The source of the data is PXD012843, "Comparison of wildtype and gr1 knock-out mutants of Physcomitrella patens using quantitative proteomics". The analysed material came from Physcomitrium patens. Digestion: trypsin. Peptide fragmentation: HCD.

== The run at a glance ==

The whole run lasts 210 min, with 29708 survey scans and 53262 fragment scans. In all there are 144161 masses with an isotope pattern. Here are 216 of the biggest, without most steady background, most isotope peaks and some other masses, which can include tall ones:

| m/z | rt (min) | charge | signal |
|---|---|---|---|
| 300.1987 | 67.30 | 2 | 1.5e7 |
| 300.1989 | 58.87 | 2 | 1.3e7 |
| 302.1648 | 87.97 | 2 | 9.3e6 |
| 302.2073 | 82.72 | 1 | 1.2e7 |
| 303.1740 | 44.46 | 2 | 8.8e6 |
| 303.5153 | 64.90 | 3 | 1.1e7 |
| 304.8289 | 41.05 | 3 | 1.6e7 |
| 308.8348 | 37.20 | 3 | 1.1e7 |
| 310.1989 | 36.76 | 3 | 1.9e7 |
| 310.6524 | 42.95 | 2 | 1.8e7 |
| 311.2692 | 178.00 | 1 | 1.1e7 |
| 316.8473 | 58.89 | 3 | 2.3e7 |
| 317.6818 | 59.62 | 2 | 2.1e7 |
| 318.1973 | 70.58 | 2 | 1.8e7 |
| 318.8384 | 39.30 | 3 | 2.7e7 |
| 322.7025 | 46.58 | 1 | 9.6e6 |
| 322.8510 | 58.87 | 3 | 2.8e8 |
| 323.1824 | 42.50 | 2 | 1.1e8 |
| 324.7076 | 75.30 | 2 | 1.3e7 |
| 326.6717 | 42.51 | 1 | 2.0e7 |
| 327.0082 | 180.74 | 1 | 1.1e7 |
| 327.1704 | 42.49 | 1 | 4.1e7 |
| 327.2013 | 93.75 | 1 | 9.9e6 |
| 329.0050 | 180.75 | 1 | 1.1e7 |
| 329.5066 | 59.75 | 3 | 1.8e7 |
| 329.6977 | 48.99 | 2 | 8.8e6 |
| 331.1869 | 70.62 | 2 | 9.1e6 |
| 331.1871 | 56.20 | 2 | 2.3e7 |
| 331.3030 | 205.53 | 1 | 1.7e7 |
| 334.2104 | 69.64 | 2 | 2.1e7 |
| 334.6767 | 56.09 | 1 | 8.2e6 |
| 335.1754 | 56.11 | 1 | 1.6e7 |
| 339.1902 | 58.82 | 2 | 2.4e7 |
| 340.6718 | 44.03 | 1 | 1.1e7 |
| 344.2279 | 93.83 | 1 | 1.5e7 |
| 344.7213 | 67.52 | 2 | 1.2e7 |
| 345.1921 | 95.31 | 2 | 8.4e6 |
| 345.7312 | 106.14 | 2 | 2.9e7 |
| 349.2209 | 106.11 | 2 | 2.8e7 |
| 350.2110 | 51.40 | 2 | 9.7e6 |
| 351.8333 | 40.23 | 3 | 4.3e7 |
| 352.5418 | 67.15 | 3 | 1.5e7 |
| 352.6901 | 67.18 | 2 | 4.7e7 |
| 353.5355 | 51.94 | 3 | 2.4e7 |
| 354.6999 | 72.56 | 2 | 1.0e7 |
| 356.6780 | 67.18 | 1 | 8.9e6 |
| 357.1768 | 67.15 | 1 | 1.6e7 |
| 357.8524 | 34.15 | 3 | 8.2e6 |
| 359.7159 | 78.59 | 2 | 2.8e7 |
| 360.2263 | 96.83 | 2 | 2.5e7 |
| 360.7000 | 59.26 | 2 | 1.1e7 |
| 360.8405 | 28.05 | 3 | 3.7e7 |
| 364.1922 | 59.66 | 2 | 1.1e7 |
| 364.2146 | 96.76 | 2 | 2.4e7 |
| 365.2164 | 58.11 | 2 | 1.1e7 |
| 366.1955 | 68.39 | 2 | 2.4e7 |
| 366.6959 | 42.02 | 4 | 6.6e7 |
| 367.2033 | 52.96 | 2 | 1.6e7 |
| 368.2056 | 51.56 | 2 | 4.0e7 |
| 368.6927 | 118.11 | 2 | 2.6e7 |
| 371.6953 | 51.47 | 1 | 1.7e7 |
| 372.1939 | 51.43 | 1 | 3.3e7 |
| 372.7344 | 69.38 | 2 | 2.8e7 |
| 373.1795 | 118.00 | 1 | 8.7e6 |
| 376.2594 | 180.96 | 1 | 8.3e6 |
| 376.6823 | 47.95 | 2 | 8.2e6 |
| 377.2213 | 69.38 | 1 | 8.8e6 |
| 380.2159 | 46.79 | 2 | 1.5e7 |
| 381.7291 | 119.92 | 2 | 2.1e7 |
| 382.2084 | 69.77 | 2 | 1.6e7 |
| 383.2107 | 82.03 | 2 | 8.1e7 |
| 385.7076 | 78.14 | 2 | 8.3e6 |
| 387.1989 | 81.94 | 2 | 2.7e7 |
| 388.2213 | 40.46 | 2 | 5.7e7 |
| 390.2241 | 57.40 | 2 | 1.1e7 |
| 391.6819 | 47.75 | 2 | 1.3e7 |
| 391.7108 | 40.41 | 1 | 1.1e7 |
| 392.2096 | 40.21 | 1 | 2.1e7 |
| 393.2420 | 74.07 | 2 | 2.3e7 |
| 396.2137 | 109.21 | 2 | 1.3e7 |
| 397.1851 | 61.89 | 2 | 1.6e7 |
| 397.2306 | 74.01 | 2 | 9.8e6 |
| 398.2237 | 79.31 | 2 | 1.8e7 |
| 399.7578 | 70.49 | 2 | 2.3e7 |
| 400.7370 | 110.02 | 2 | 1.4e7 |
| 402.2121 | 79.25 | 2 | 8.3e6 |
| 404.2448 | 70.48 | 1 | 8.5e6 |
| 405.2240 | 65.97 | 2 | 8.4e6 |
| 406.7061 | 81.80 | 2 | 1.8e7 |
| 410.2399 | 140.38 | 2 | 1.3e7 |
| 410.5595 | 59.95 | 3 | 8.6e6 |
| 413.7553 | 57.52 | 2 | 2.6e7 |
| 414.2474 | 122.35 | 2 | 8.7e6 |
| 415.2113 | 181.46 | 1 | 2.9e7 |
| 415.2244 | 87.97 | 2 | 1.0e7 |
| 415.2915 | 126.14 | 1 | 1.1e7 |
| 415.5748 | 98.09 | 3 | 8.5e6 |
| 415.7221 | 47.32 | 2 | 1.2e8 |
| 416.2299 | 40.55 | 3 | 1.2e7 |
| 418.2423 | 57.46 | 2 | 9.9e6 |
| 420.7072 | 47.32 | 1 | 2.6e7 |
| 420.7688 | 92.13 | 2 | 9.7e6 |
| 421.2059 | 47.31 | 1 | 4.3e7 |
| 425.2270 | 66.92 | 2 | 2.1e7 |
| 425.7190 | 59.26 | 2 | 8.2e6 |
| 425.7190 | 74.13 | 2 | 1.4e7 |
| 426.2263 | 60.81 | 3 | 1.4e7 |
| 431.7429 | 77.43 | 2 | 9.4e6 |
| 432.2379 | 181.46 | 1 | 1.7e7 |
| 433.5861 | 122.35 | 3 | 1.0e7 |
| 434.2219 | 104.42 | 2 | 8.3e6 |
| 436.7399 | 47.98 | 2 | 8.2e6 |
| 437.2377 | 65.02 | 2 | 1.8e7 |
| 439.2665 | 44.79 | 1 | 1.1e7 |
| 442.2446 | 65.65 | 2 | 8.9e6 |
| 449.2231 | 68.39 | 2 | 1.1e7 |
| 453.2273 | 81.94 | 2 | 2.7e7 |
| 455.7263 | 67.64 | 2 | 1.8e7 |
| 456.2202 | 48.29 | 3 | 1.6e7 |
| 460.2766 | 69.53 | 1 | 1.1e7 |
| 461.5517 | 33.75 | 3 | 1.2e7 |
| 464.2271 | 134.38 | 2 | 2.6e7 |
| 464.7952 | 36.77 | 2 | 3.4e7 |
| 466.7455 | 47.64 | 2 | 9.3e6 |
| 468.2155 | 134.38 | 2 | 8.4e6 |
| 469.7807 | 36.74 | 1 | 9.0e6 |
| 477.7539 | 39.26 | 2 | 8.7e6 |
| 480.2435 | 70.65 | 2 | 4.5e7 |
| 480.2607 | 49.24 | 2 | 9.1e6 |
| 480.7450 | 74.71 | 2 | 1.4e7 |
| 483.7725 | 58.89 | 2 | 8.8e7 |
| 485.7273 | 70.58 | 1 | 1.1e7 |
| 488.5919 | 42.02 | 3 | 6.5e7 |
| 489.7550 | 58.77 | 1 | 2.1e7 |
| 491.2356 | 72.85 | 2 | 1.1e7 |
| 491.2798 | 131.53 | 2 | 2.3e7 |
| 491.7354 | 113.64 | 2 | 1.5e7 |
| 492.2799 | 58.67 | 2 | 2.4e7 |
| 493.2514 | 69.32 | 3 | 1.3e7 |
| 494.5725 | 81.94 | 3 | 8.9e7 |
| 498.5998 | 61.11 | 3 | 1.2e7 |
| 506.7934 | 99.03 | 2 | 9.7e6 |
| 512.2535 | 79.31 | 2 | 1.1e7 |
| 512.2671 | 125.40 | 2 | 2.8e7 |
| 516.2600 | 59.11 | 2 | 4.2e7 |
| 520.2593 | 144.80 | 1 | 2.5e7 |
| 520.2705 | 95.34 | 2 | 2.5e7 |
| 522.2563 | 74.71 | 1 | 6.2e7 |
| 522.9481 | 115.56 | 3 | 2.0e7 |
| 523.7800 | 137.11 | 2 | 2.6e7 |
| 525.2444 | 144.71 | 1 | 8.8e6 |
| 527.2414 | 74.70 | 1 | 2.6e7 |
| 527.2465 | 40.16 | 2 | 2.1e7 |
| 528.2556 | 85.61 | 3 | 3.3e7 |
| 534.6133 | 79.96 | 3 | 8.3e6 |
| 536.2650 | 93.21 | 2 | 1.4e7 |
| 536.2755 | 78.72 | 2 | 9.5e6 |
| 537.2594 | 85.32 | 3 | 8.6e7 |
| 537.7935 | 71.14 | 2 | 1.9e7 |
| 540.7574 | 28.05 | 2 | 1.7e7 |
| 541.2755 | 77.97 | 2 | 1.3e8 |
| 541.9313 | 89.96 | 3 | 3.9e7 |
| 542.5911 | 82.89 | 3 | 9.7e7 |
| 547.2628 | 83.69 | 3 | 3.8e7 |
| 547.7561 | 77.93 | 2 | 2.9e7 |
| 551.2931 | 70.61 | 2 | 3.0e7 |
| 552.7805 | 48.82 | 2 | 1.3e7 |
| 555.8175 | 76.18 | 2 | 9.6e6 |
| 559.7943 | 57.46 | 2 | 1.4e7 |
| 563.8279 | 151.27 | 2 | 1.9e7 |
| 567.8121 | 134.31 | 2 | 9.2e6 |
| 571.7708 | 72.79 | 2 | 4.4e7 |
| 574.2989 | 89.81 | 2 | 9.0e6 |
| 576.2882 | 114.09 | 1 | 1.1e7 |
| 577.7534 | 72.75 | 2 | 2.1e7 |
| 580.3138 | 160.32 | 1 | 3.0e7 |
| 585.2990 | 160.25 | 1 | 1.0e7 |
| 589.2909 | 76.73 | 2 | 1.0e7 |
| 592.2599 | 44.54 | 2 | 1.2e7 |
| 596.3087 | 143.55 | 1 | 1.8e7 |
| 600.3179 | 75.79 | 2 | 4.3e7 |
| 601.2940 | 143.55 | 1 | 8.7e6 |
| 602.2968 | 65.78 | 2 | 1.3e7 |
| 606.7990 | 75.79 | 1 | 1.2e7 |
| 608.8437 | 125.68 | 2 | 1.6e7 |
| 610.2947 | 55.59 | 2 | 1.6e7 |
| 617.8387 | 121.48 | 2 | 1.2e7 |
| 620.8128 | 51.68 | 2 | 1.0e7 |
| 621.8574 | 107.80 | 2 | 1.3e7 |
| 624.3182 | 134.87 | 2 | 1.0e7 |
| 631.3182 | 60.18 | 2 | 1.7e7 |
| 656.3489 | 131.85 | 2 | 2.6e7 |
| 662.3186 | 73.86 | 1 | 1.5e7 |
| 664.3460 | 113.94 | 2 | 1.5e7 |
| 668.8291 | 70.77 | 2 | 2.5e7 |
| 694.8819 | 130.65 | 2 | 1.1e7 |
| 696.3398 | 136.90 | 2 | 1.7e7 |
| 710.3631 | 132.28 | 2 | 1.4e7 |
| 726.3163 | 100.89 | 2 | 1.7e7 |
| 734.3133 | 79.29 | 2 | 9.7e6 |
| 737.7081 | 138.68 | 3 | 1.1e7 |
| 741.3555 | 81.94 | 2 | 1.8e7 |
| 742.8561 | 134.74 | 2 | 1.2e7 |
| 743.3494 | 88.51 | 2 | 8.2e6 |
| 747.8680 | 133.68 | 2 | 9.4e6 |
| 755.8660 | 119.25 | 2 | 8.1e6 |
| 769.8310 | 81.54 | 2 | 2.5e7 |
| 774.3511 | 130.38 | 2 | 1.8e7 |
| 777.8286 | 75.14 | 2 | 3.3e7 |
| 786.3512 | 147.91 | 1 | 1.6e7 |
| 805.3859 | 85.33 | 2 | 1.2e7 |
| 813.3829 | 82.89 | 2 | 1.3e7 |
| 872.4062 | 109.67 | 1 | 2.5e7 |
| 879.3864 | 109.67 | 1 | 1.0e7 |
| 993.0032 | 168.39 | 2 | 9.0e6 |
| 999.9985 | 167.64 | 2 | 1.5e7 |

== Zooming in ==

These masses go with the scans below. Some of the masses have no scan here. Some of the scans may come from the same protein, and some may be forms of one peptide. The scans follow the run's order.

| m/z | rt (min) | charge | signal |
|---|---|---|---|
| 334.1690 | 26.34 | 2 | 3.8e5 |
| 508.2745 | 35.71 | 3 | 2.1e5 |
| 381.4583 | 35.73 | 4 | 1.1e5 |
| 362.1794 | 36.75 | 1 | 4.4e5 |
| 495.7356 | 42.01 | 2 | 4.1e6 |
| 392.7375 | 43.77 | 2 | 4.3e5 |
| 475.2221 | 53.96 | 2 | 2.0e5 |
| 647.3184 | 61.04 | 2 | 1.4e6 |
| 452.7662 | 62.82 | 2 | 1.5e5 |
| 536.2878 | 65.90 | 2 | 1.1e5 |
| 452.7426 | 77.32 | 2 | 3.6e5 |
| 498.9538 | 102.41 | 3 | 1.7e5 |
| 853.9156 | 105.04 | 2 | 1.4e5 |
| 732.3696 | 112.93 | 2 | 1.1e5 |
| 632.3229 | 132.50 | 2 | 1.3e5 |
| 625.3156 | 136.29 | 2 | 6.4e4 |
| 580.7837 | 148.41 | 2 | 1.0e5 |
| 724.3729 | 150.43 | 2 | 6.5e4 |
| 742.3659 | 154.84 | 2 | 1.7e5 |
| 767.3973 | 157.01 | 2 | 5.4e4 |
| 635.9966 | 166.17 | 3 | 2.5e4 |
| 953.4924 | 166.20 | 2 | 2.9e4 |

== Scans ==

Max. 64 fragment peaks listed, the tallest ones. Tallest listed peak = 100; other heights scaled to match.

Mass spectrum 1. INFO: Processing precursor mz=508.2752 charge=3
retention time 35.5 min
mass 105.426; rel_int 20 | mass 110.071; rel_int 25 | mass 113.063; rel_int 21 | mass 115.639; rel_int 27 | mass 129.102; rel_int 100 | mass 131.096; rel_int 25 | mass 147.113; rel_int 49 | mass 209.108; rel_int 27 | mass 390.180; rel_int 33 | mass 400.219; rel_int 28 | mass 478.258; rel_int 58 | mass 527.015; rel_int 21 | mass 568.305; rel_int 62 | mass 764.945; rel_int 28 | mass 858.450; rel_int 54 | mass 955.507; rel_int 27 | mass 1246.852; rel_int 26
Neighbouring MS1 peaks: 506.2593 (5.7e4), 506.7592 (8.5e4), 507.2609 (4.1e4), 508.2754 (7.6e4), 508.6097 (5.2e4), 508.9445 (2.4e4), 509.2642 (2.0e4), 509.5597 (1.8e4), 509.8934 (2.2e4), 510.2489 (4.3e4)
Peak labels:
y1 +K 147.113
y7 858.450
y8 +P 955.507
y8++ 478.258
b4 400.219
b6 +PA 568.305
y1-H2O 129.102
Likeliest peptide: KEAAPAPPVKEEEK
Probability: 90%
From: dihydrolipoyllysine-residue succinyltransferase (LOC112282336, A9T2C3)

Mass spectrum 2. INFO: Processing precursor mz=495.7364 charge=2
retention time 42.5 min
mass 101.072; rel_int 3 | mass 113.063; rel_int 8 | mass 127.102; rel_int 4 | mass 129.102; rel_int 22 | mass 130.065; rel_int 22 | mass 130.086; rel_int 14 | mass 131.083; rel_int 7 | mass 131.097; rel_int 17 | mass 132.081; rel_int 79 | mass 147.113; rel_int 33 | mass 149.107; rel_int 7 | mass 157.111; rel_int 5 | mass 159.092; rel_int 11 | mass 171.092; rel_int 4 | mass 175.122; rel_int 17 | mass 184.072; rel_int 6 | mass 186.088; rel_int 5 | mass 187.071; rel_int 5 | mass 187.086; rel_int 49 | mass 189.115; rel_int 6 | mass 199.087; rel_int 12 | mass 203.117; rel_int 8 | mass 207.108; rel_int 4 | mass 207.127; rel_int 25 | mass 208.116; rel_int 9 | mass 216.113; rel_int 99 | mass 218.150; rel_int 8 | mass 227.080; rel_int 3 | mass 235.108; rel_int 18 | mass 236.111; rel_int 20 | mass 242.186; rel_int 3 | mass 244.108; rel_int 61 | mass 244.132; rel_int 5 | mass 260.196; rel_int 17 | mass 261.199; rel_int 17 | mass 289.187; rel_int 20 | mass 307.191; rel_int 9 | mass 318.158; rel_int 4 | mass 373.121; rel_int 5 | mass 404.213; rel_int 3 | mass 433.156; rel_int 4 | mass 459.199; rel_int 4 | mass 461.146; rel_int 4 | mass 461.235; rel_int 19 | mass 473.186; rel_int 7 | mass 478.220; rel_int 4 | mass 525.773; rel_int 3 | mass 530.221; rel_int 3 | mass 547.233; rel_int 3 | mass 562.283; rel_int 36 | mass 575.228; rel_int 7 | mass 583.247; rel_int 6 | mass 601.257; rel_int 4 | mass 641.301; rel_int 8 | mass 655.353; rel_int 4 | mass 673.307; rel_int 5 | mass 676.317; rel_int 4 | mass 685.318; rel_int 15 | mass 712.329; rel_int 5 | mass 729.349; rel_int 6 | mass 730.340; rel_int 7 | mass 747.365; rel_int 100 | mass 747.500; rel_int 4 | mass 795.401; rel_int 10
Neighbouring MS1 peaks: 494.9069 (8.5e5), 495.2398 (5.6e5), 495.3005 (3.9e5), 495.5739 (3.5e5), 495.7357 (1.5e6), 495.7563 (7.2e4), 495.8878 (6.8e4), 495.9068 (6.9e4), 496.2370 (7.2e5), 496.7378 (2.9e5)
Peak labels:
y1 +K 147.113
y2 +A 218.150
y3 +A 289.187
y4 +D 404.213
y5 +G 461.235
y6 +T 562.283
y8 +GQ 747.365
b2 +GW 244.108
y1-H2O 129.102
y1-NH3 130.086
y8-H2O 729.349
y8-NH3 730.340
a2 216.113
internal GQ 186.088
internal DA 187.071
Q immonium 101.072
W immonium 159.092
Likeliest peptide: GWGQTGDAAK
Probability: 99%
From: Chlorophyll a-b binding protein, chloroplastic (PHYPA_025495, A0A2K1IW94)

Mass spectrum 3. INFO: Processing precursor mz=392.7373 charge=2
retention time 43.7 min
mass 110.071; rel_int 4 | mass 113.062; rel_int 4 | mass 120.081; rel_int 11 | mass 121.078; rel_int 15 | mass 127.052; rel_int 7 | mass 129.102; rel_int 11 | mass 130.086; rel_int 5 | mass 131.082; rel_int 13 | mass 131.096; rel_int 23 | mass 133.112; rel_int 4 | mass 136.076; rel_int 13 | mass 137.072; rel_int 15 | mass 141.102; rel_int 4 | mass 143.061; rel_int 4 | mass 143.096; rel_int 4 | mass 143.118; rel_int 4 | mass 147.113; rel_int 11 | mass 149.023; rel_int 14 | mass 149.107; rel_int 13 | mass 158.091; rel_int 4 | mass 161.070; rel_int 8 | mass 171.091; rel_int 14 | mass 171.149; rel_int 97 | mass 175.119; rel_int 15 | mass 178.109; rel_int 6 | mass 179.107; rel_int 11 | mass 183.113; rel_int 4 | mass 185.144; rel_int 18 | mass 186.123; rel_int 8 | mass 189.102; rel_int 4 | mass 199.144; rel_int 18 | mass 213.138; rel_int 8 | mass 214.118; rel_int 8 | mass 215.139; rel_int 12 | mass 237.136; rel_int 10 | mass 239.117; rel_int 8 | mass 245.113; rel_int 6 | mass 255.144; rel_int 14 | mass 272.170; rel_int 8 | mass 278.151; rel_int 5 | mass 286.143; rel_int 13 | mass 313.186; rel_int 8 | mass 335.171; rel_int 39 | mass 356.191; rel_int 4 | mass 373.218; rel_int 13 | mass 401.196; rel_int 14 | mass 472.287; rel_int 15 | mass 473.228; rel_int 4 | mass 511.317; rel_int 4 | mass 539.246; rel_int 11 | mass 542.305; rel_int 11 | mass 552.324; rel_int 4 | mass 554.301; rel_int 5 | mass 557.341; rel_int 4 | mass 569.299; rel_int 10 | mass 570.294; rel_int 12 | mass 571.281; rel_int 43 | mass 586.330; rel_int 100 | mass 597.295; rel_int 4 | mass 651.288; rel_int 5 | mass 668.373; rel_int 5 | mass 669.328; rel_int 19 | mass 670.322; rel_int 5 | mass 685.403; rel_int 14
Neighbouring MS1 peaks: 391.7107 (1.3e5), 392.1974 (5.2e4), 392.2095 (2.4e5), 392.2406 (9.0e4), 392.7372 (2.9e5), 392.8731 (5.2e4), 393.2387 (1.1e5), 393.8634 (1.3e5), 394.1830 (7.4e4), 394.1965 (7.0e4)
Peak labels:
y1 +R 175.119
y2 +P 272.170
y3 +T 373.218
y4 +V 472.287
y5 +N 586.330
y6 +V 685.403
b2 +VV 199.144
b3 +N 313.186
y1-NH3 158.091
y2-NH3 255.144
y3-NH3 356.191
y5-NH3 569.299
y6-NH3 668.373
a2 171.149
Likeliest peptide: VVNVTPR
Probability: 99%
From: dihydropyrimidine dehydrogenase (NADP(+)) (LOC112275905, A0A2K1IJ87)

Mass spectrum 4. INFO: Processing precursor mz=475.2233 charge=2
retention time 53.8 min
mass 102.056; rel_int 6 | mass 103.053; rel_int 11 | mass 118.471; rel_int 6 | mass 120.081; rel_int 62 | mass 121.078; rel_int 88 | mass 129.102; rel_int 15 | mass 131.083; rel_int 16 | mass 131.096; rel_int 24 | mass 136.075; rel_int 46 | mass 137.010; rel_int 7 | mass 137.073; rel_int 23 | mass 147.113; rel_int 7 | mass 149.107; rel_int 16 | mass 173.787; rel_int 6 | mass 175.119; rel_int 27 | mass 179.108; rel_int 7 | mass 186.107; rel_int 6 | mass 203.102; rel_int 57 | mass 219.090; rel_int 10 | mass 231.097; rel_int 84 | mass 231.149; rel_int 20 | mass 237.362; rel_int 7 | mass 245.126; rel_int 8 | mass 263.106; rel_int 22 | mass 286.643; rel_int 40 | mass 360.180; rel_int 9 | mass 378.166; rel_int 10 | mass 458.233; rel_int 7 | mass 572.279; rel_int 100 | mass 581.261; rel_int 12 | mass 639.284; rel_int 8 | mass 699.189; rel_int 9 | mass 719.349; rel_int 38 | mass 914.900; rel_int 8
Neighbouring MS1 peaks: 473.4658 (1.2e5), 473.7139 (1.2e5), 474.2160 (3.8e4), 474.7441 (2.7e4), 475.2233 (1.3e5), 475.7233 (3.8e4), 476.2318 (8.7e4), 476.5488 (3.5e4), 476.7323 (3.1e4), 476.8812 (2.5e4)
Peak labels:
y1 +R 175.119
y5 572.279
y5++ 286.643
y6 +F 719.349
y6++ 360.180
b2 +TE 231.097
b3 +F 378.166
a2 203.102
E immonium 102.056
F immonium 120.081
Likeliest peptide: TEFPGQDR
Probability: 85%
Competing matches: other [15%]
From: dihydropyrimidine dehydrogenase (NADP(+)) (LOC112275905, A0A2K1IJ87)

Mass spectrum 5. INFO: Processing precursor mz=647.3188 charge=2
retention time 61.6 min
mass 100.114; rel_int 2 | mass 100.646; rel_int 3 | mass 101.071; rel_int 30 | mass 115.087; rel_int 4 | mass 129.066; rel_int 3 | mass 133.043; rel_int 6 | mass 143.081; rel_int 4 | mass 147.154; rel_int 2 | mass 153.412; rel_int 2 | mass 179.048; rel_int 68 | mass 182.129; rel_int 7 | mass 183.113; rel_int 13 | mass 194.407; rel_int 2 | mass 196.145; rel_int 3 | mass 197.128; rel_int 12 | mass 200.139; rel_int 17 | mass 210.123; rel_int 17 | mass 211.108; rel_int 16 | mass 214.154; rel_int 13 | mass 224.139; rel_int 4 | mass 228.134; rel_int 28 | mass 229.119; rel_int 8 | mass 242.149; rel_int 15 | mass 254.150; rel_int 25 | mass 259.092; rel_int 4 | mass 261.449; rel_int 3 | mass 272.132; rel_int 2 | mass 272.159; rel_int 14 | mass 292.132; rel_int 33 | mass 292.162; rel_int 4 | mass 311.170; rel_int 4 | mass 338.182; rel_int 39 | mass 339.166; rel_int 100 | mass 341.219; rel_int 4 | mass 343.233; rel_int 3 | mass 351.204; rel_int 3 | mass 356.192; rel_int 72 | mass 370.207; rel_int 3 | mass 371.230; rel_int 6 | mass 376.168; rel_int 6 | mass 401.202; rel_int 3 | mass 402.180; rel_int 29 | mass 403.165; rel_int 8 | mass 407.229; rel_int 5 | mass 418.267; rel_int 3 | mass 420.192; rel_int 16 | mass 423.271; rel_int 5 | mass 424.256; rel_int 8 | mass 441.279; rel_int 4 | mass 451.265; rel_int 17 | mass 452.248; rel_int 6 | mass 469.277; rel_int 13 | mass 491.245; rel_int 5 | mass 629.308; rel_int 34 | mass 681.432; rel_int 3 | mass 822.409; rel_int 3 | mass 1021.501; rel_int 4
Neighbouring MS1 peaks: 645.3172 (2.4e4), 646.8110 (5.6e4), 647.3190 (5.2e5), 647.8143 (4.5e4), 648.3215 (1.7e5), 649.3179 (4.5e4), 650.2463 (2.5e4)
Peak labels: none made
Likeliest peptide: no confident match

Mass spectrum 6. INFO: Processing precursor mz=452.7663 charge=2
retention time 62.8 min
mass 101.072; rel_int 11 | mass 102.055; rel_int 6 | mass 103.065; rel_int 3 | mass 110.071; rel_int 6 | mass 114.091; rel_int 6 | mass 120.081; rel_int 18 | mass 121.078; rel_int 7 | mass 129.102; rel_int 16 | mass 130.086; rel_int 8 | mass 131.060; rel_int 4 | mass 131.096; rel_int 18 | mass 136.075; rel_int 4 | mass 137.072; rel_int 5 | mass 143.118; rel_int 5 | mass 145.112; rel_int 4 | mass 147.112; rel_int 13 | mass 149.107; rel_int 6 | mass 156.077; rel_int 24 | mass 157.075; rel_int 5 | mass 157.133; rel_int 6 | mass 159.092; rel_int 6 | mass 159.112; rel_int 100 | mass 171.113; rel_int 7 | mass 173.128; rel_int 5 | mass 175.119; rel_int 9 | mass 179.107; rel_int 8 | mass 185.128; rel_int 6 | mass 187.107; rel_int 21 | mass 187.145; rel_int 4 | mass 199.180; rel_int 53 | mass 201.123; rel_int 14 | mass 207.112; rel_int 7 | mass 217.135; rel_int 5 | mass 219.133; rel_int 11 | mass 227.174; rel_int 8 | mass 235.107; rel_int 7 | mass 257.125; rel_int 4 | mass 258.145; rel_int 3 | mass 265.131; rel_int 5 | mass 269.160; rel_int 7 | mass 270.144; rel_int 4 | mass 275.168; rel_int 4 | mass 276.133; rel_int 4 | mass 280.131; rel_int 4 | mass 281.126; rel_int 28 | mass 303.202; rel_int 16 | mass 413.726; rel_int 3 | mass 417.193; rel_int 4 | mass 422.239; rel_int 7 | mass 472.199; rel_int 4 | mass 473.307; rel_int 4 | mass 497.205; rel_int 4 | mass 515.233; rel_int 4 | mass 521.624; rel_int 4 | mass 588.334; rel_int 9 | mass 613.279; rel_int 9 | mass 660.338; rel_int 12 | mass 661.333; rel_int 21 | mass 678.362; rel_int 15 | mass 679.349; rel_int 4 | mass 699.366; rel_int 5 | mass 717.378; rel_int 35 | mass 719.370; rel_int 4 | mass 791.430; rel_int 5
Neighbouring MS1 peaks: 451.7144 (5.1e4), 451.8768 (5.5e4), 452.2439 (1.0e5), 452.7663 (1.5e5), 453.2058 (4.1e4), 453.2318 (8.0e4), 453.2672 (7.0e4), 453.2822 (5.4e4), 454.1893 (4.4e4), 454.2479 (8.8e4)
Peak labels:
y1 +K 147.112
y2 +Q 275.168
y3 +F 422.239
y5 +QQ 678.362
y6 +I 791.430
b2 +LI 227.174
y1-H2O 129.102
y1-NH3 130.086
y2-NH3 258.145
y5-NH3 661.333
a2 199.180
Q immonium 101.072
F immonium 120.081
Likeliest peptide: LIQQFQK
Probability: 75%
Competing matches: other [25%]
From: Nascent polypeptide-associated complex subunit beta (LOC112279177, A0A7I4D1X9), if the peptide is right

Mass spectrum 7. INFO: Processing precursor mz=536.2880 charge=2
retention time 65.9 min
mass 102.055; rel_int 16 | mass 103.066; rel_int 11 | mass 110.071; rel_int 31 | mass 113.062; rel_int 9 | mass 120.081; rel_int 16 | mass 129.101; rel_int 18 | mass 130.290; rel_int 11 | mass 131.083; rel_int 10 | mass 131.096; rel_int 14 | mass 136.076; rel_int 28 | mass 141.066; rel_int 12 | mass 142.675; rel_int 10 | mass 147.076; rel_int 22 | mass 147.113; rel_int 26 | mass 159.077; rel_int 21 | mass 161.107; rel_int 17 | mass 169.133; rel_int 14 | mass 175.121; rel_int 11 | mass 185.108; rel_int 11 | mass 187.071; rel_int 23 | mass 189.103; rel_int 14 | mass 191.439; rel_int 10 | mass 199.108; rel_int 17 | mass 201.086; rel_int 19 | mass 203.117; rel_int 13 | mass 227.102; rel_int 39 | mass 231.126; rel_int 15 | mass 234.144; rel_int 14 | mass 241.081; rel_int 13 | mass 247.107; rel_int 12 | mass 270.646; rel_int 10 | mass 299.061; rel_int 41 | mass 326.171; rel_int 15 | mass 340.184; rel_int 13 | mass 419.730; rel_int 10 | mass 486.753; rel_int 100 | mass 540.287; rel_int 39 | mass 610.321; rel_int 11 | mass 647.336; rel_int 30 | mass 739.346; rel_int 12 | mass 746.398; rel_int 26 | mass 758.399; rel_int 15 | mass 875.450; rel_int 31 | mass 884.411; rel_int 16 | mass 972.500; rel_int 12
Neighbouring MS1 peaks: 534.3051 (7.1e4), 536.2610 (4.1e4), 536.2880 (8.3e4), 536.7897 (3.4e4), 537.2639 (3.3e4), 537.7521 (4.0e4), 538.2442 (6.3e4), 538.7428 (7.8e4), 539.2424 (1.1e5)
Peak labels:
y1 +K 147.113
y2 +S 234.144
y6 647.336
y7 +V 746.398
y8 +E 875.450
y9 +P 972.500
y9++ 486.753
b3 +VPE 326.171
b6 +VAN 610.321
y1-H2O 129.101
a2 169.133
E immonium 102.055
Likeliest peptide: VPEVANVESK
Probability: 99%
From: NAC-A/B domain-containing protein (LOC112276184, A0A2K1IJI9)

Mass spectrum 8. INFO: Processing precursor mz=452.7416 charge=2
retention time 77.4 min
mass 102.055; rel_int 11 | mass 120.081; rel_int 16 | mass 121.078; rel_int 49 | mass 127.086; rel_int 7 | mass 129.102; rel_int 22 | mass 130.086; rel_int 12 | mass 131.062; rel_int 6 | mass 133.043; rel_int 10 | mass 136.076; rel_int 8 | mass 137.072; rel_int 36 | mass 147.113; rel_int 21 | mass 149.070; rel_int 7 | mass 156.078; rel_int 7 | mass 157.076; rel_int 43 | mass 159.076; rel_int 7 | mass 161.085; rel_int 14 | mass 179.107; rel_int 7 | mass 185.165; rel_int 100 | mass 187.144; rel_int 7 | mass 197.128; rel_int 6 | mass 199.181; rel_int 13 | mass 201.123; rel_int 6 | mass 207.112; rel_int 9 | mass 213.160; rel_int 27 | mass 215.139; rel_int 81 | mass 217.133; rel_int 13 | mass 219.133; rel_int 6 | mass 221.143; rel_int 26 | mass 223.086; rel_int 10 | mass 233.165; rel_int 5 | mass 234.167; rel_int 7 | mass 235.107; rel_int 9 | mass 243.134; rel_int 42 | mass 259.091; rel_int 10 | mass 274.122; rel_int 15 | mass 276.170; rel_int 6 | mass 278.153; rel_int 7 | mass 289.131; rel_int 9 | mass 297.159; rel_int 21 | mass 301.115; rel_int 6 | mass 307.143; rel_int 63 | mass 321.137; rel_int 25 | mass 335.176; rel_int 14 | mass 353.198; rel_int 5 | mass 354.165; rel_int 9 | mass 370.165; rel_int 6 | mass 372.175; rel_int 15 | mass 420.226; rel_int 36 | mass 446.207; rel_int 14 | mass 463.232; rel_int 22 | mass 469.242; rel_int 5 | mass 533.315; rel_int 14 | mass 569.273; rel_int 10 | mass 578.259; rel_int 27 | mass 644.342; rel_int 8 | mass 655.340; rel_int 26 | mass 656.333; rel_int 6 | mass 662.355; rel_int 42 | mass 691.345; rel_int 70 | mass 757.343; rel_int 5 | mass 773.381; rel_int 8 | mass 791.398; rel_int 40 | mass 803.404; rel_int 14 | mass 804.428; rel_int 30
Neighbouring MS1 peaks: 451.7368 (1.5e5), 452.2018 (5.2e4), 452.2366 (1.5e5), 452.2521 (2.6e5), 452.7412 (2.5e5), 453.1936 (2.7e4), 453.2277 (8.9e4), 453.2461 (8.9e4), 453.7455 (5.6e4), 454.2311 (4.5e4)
Peak labels:
y1 +K 147.113
y2 +C[+57.0215] 307.143
y3 +L 420.226
y4 +I 533.315
y5 +E 662.355
y6 +E 791.398
b2 +IE 243.134
b3 +E 372.175
y1-H2O 129.102
y1-NH3 130.086
y2-H2O 289.131
y5-H2O 644.342
y6-H2O 773.381
b3-H2O 354.165
a2 215.139
E immonium 102.055
C(cam) immonium 133.043
Likeliest peptide: IEEILC[+57.0215]K
Probability: 90%
From: dihydrolipoyllysine-residue succinyltransferase (LOC112282336, A9T2C3)
Probable second peptide in the scan: VLIDQGMK (2+, m/z 452.25): b2 213.160, y2 278.153, y3 335.176, y4 463.232, y5 578.259, y6 691.345, y7 804.428

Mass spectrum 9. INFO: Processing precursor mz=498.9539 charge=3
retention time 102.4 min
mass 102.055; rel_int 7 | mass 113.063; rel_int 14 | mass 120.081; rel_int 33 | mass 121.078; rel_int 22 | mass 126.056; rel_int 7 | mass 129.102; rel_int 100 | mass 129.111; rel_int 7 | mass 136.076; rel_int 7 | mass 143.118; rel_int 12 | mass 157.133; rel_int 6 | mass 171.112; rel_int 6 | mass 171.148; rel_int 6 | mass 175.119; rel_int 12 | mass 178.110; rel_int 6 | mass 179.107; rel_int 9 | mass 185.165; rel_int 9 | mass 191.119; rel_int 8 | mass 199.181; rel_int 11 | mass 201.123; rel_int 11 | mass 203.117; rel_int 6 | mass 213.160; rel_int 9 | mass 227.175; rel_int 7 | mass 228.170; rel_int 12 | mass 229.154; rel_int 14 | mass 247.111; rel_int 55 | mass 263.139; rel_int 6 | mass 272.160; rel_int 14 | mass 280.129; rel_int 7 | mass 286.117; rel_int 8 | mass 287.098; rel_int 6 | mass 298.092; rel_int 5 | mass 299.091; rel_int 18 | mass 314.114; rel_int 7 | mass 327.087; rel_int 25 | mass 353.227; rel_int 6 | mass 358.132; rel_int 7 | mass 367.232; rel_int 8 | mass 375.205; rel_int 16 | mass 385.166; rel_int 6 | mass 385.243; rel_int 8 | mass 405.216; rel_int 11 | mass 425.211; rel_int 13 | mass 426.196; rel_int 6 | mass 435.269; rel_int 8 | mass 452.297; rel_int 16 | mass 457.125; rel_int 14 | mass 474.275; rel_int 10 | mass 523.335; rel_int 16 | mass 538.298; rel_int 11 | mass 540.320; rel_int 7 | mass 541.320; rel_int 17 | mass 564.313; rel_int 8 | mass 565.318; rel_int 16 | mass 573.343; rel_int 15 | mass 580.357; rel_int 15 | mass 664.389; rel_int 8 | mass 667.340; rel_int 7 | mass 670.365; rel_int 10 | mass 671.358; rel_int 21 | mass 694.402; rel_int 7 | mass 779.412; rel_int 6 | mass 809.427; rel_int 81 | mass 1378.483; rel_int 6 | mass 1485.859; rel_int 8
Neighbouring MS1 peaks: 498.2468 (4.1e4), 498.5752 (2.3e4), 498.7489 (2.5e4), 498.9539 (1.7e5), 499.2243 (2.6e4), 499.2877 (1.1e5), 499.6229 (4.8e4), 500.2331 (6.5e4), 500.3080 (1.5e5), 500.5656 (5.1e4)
Peak labels:
y2 +PM 247.111
y3 +K 375.205
y4 +V 474.275
y5 +V 573.343
b3 +RPV 353.227
b4 +V 452.297
b5 +A 523.335
b6 +G 580.357
b7 +N 694.402
b8 +D 809.427
b8++ 405.216
b4-NH3 435.269
a1 129.111
internal GND 287.098
internal PVVA 367.232
internal PVVAGN 538.298
Likeliest peptide: RPVVAGNDIVVKPM
Probability: 99%
From: dihydrolipoyllysine-residue succinyltransferase (LOC112282336, A9T2C3)

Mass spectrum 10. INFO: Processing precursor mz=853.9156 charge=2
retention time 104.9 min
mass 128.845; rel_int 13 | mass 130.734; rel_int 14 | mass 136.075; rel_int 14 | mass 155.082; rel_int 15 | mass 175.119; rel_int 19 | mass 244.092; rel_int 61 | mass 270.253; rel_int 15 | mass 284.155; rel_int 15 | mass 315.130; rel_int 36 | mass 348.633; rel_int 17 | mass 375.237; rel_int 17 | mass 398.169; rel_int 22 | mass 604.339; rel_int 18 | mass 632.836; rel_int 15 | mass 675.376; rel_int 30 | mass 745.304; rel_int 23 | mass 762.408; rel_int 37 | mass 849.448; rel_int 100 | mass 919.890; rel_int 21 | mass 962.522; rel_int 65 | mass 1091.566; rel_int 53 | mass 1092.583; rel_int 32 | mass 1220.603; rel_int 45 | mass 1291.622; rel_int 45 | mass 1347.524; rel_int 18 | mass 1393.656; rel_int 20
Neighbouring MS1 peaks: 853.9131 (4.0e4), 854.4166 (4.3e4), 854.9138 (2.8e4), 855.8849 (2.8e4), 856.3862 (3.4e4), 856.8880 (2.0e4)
Peak labels:
y1 +R 175.119
y3 +VT 375.237
y5 +TQ 604.339
y6 +A 675.376
y7 +S 762.408
y8 +S 849.448
y9 +L 962.522
y10 +E 1091.566
y11 +E 1220.603
b3 +AGD 244.092
b4 +A 315.130
b8 745.304
b5-H2O 398.169
Likeliest peptide: AGDATAEELSSATQVTR
Probability: 99%
From: 60S ribosomal protein L13 (PHYPA_001207, A0A2K1L9U4)

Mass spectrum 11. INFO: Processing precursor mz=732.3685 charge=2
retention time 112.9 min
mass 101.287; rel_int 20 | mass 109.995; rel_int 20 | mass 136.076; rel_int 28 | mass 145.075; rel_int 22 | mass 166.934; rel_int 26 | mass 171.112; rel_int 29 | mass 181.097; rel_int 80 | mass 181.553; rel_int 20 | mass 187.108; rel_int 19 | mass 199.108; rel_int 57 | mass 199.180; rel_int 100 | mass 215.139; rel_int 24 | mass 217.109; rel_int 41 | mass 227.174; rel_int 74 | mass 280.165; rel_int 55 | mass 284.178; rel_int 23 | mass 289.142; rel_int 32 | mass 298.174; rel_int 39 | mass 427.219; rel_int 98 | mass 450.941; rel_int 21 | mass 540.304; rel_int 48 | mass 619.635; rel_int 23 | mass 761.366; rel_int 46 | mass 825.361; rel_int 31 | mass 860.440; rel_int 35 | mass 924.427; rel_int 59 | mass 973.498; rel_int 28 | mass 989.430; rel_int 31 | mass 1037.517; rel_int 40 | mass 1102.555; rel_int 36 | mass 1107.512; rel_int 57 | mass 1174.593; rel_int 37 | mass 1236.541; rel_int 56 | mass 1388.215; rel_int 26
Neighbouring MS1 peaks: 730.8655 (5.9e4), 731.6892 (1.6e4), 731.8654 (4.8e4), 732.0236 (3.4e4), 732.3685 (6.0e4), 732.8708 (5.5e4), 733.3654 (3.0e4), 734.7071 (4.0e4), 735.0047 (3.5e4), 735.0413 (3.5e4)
Peak labels:
y7 825.361
y8 +V 924.427
y9 +I 1037.517
b2 +PT 199.108
b3 +V 298.174
b4 +E 427.219
b5 +I 540.304
y7-CH4SO 761.366
y8-CH4SO 860.440
y10-CH4SO 1102.555
b2-H2O 181.097
b3-H2O 280.165
a2 171.112
Likeliest peptide: PTVEIVSVTDEM[+15.9949]K
Probability: 90%
From: 60S ribosomal protein L13 (PHYPA_001207, A0A2K1L9U4)

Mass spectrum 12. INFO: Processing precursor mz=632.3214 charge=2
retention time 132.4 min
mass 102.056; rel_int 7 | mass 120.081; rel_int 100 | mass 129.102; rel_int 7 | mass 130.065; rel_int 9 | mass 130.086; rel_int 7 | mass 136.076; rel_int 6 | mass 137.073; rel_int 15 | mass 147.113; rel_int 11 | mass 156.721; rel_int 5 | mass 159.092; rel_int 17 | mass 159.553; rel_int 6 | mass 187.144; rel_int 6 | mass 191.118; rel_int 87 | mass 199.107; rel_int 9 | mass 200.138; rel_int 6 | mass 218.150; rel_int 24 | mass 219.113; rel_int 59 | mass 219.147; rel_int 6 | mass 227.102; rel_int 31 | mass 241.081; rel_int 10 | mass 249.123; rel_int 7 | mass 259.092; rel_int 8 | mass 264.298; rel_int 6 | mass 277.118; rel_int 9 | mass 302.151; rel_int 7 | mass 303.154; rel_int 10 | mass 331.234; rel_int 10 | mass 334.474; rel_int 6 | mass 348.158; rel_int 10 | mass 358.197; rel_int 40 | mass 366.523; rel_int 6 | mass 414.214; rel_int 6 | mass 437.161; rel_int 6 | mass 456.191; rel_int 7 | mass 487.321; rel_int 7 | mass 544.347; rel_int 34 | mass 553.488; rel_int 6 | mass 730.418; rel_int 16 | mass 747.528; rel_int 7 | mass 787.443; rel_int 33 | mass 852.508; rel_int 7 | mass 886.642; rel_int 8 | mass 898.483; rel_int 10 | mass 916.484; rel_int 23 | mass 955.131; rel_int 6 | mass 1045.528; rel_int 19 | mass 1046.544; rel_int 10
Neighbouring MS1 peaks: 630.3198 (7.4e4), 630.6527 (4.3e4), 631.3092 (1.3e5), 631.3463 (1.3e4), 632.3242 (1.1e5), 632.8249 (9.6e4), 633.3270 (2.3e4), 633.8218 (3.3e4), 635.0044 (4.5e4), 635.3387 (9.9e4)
Peak labels:
y1 +K 147.113
y2 +A 218.150
y3 +I 331.234
y5 +GV 487.321
y6 +G 544.347
y7 +W 730.418
y8 +G 787.443
y9 +E 916.484
y10 +E 1045.528
b2 +AF 219.113
b3 +E 348.158
y1-H2O 129.102
y1-NH3 130.086
y2-H2O 200.138
y9-H2O 898.483
a2 191.118
internal EE-H2O 241.081
internal FE-CO 249.123
internal EE 259.092
internal FE 277.118
E immonium 102.056
F immonium 120.081
W immonium 159.092
Likeliest peptide: AFEEGWGGVIAK
Probability: 99%
From: dihydropyrimidine dehydrogenase (NADP(+)) (LOC112275905, A0A2K1IJ87)

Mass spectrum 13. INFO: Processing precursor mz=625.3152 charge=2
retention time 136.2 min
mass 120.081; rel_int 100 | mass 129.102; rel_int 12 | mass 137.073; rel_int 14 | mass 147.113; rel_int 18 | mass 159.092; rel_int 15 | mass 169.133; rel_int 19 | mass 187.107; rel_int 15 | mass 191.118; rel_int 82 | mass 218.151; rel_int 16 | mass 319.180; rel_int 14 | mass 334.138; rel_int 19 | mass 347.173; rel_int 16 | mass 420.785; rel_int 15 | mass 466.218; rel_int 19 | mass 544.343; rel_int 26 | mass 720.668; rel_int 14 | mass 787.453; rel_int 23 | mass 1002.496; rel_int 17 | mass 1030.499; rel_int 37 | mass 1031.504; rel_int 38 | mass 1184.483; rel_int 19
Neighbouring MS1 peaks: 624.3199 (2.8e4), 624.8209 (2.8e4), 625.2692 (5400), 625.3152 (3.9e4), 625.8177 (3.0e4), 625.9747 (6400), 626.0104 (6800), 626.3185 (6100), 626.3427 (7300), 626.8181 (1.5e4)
Peak labels:
y1 +K 147.113
y2 +A 218.151
y6 544.343
y8 +GW 787.453
y10 +DE 1031.504
b3 +AFD 334.138
y1-H2O 129.102
a2 191.118
F immonium 120.081
W immonium 159.092
Likeliest peptide: AFDEGWGGVIAK
Probability: 99%
From: a variant or close relative of dihydropyrimidine dehydrogenase (NADP(+)) (LOC112275905, A0A2K1IJ87)

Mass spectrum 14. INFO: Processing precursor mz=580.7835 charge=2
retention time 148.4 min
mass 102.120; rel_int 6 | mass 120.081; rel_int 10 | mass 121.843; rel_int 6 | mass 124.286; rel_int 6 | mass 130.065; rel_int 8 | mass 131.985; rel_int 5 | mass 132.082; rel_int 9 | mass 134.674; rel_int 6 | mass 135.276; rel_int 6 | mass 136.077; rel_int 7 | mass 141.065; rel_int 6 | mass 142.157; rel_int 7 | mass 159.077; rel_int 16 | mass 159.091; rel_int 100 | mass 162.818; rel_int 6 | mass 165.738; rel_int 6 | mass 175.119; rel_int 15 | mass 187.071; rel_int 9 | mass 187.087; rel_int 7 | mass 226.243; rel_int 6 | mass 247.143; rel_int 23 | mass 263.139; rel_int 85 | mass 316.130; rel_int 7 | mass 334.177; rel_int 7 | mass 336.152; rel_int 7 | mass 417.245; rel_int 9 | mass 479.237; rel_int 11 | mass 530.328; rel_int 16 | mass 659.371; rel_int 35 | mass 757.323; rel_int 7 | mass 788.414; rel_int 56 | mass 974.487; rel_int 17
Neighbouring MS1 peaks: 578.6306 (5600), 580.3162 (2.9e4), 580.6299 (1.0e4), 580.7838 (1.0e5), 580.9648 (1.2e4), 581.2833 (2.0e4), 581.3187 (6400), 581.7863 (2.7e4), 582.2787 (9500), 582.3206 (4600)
Peak labels:
y1 +R 175.119
y3 +IE 417.245
y4 +I 530.328
y5 +E 659.371
y6 +E 788.414
y7 +W 974.487
b2 +DA 187.071
y7-NH3++ 479.237
a2 159.077
internal WE 316.130
W immonium 159.091
Likeliest peptide: DAWEEIIER
Probability: 99%
From: dihydropyrimidine dehydrogenase (NADP(+)) (LOC112275905, A0A2K1IJ87)

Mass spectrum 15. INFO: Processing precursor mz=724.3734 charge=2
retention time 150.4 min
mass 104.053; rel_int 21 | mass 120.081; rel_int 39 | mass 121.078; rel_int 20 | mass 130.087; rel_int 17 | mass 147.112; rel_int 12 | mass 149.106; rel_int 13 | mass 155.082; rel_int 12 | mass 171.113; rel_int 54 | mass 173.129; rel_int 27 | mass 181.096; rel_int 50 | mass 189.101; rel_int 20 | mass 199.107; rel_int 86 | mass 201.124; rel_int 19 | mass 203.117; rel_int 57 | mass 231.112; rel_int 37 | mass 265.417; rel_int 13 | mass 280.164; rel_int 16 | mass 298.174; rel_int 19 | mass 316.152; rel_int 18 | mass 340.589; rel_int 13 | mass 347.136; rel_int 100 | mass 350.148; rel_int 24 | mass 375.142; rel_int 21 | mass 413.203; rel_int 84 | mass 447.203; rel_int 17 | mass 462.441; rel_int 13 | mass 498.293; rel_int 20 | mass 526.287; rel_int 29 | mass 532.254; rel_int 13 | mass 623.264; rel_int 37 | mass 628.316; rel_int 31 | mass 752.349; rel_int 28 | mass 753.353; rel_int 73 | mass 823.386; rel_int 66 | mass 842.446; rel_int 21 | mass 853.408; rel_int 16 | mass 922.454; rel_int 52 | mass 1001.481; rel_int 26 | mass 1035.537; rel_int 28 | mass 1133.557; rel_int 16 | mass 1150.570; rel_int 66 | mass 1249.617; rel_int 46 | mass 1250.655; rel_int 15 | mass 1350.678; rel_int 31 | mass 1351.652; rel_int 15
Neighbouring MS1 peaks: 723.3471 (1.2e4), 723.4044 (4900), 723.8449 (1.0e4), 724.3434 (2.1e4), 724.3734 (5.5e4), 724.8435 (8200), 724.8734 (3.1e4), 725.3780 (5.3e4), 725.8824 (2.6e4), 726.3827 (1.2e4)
Peak labels:
y1 +K 147.112
y5 623.264
y7 +SI 823.386
y8 +V 922.454
y9 +I 1035.537
y10 +D 1150.570
y11 +V 1249.617
y12 +T 1350.678
b2 +PT 199.107
b3 +V 298.174
b4 +D 413.203
b5 +I 526.287
y1-NH3 130.087
b2-H2O 181.096
b3-H2O 280.164
a2 171.113
a5 498.293
internal TV-CO 173.129
internal TV 201.124
internal TVD 316.152
M immonium 104.053
Likeliest peptide: PTVDIVSITDEMK
Probability: 90%

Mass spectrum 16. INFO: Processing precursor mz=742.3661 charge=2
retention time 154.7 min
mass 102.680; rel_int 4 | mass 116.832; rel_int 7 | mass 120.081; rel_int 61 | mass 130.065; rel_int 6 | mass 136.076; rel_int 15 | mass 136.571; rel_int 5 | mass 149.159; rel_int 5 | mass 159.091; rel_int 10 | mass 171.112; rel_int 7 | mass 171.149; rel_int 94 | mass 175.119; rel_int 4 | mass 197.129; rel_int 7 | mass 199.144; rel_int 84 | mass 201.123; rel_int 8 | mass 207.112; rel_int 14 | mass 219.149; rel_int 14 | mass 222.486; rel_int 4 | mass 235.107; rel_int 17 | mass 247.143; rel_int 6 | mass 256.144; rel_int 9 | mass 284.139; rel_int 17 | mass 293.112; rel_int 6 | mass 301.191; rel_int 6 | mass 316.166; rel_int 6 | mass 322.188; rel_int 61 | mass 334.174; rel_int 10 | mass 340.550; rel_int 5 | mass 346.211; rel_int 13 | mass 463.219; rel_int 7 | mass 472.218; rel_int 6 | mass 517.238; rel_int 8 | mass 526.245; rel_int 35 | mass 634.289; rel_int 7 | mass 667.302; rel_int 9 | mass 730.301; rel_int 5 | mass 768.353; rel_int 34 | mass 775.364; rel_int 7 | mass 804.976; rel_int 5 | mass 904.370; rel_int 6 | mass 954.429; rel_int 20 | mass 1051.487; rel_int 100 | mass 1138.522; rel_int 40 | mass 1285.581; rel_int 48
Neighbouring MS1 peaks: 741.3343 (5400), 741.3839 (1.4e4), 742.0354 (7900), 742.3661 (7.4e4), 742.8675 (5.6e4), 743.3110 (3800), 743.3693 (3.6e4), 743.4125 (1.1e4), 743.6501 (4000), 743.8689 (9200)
Peak labels:
y1 +R 175.119
y2 +F 322.188
y5 +ETD 667.302
y6 +T 768.353
y7 +W 954.429
y8 +P 1051.487
y8++ 526.245
y9 +S 1138.522
y10 +F 1285.581
b2 +VV 199.144
b3 +F 346.211
y8-H2O++ 517.238
y10-H2O++ 634.289
a2 171.149
internal FS-CO 207.112
internal VF-CO 219.149
internal FS 235.107
internal VF 247.143
internal PW-CO 256.144
internal PW 284.139
internal VFS-H2O 316.166
internal VFS 334.174
internal SPWT 472.218
internal PWTETD 730.301
F immonium 120.081
W immonium 159.091
Likeliest peptide: VVFSPWTETDFR
Probability: 99%
From: plastoquinol--plastocyanin reductase (PHYPA_005397, A0A2K1KX88)

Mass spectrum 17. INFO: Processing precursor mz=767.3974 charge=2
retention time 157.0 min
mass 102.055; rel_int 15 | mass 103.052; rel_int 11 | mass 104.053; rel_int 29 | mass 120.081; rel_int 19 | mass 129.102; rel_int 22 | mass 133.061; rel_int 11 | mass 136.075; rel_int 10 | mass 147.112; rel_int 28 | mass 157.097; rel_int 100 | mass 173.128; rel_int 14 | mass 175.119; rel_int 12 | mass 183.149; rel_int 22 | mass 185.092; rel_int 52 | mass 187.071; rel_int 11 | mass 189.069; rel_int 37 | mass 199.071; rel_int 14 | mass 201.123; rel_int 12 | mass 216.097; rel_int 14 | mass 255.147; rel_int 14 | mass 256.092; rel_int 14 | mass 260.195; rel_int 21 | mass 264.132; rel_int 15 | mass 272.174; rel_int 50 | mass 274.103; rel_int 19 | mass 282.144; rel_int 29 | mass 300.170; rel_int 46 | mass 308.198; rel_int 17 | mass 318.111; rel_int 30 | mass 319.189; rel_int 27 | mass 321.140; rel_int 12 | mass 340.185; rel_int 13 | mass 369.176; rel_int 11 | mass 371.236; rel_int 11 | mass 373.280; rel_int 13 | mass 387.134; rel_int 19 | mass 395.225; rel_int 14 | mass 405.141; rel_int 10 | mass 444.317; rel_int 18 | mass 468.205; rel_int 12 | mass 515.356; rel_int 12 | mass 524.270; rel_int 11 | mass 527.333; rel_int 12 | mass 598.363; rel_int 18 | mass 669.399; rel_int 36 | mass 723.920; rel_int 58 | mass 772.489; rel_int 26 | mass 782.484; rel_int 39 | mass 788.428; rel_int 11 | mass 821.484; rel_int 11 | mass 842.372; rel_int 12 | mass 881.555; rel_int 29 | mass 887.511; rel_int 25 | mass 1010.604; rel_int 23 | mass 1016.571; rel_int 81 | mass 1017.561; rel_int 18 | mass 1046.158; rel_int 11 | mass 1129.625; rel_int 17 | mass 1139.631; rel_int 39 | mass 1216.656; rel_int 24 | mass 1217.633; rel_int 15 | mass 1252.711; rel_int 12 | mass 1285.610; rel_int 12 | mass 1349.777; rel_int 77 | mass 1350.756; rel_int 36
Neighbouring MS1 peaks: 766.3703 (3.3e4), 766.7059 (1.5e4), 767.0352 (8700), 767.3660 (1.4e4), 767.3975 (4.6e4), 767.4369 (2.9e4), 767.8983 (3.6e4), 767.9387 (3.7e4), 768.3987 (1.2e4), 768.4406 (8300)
Peak labels:
y1 +K 147.112
y2 +L 260.195
y3 +I 373.280
y4 +A 444.317
y5 +A 515.356
y8 +GSL 772.489
y9 +D 887.511
y10 +E 1016.571
y11 +I 1129.625
y12 +S 1216.656
b2 +MG 189.069
b3 +E 318.111
b4 +S 405.141
y1-H2O 129.102
b4-H2O 387.134
internal GES-H2O 256.092
internal GES 274.103
E immonium 102.055
M immonium 104.053
Likeliest peptide: MGESIEDGSLAAILK
Probability: 99%
From: dihydrolipoyllysine-residue succinyltransferase (LOC112282336, A9T2C3)

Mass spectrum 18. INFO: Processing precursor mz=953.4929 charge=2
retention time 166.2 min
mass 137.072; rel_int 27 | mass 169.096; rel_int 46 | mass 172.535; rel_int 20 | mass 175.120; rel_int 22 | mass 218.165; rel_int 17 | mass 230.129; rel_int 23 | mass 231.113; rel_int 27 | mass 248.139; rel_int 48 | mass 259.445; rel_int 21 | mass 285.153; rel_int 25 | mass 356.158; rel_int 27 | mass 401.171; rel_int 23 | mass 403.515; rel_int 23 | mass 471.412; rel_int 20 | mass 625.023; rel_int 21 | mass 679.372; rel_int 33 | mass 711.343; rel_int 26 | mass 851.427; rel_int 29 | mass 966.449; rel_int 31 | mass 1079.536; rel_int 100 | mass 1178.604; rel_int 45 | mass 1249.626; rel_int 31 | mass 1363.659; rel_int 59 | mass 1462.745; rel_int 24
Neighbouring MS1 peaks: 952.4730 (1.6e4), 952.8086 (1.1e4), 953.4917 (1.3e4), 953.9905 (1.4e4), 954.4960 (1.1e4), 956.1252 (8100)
Peak labels:
y1 +R 175.120
y5 679.372
y7 +GD 851.427
y8 +D 966.449
y9 +I 1079.536
y10 +V 1178.604
y11 +A 1249.626
y12 +N 1363.659
y13 +V 1462.745
b3-NH3 356.158
b7-NH3 711.343
a2 248.139
internal PA 169.096
internal AVN 285.153
Likeliest peptide: QFPAVNAVIDGDDIIYR
Probability: 99%
From: dihydrolipoyllysine-residue succinyltransferase (LOC112282336, A9T2C3)

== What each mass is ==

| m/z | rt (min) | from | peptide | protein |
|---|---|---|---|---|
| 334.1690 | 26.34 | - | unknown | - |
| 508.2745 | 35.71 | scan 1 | KEAAPAPPVKEEEK | dihydrolipoyllysine-residue succinyltransferase (A9T2C3) |
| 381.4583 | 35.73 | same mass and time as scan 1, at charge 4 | KEAAPAPPVKEEEK | dihydrolipoyllysine-residue succinyltransferase (A9T2C3) |
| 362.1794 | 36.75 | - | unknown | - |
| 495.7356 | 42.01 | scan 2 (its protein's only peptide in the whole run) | GWGQTGDAAK | Chlorophyll a-b binding protein, chloroplastic (A0A2K1IW94) (rests on one peptide) |
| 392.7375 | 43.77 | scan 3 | VVNVTPR | dihydropyrimidine dehydrogenase (NADP(+)) (A0A2K1IJ87) |
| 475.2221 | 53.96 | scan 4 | TEFPGQDR | dihydropyrimidine dehydrogenase (NADP(+)) (A0A2K1IJ87) |
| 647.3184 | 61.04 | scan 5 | unknown | - |
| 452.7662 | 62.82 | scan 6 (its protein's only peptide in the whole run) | LIQQFQK (uncertain) | Nascent polypeptide-associated complex subunit beta (A0A7I4D1X9), if the peptide is right (rests on one peptide) |
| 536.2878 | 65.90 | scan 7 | VPEVANVESK | NAC-A/B domain-containing protein (A0A2K1IJI9) |
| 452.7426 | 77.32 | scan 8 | IEEILC[+57.0215]K | dihydrolipoyllysine-residue succinyltransferase (A9T2C3) |
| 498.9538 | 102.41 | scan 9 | RPVVAGNDIVVKPM | dihydrolipoyllysine-residue succinyltransferase (A9T2C3) |
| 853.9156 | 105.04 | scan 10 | AGDATAEELSSATQVTR | 60S ribosomal protein L13 (A0A2K1L9U4) |
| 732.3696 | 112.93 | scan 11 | PTVEIVSVTDEM[+15.9949]K | 60S ribosomal protein L13 (A0A2K1L9U4) |
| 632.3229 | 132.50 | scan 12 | AFEEGWGGVIAK | dihydropyrimidine dehydrogenase (NADP(+)) (A0A2K1IJ87) |
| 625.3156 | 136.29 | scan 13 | AFDEGWGGVIAK | a variant or close relative of dihydropyrimidine dehydrogenase (NADP(+)) (A0A2K1IJ87) |
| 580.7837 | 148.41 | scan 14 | DAWEEIIER | dihydropyrimidine dehydrogenase (NADP(+)) (A0A2K1IJ87) |
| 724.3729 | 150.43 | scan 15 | PTVDIVSITDEMK | - |
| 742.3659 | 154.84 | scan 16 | VVFSPWTETDFR | plastoquinol--plastocyanin reductase (A0A2K1KX88) |
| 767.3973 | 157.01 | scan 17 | MGESIEDGSLAAILK | dihydrolipoyllysine-residue succinyltransferase (A9T2C3) |
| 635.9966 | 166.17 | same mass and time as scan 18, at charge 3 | QFPAVNAVIDGDDIIYR | dihydrolipoyllysine-residue succinyltransferase (A9T2C3) |
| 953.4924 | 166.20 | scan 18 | QFPAVNAVIDGDDIIYR | dihydrolipoyllysine-residue succinyltransferase (A9T2C3) |

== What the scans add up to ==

- Scans 1, 8, 9, 17 and 18: 5 peptides of dihydrolipoyllysine-residue succinyltransferase (LOC112282336, A9T2C3). These scans cover residues 91-105, 137-143, 171-184, 307-323 and 413-426 of its 464 residues.
- Scans 3, 4, 12, 13 and 14: 5 peptides of dihydropyrimidine dehydrogenase (NADP(+)) (LOC112275905, A0A2K1IJ87) or of its close relatives.
- Scans 10 and 11: 2 peptides of 60S ribosomal protein L13 (PHYPA_001207, A0A2K1L9U4). These scans cover residues 209-225 and 235-247 of its 281 residues.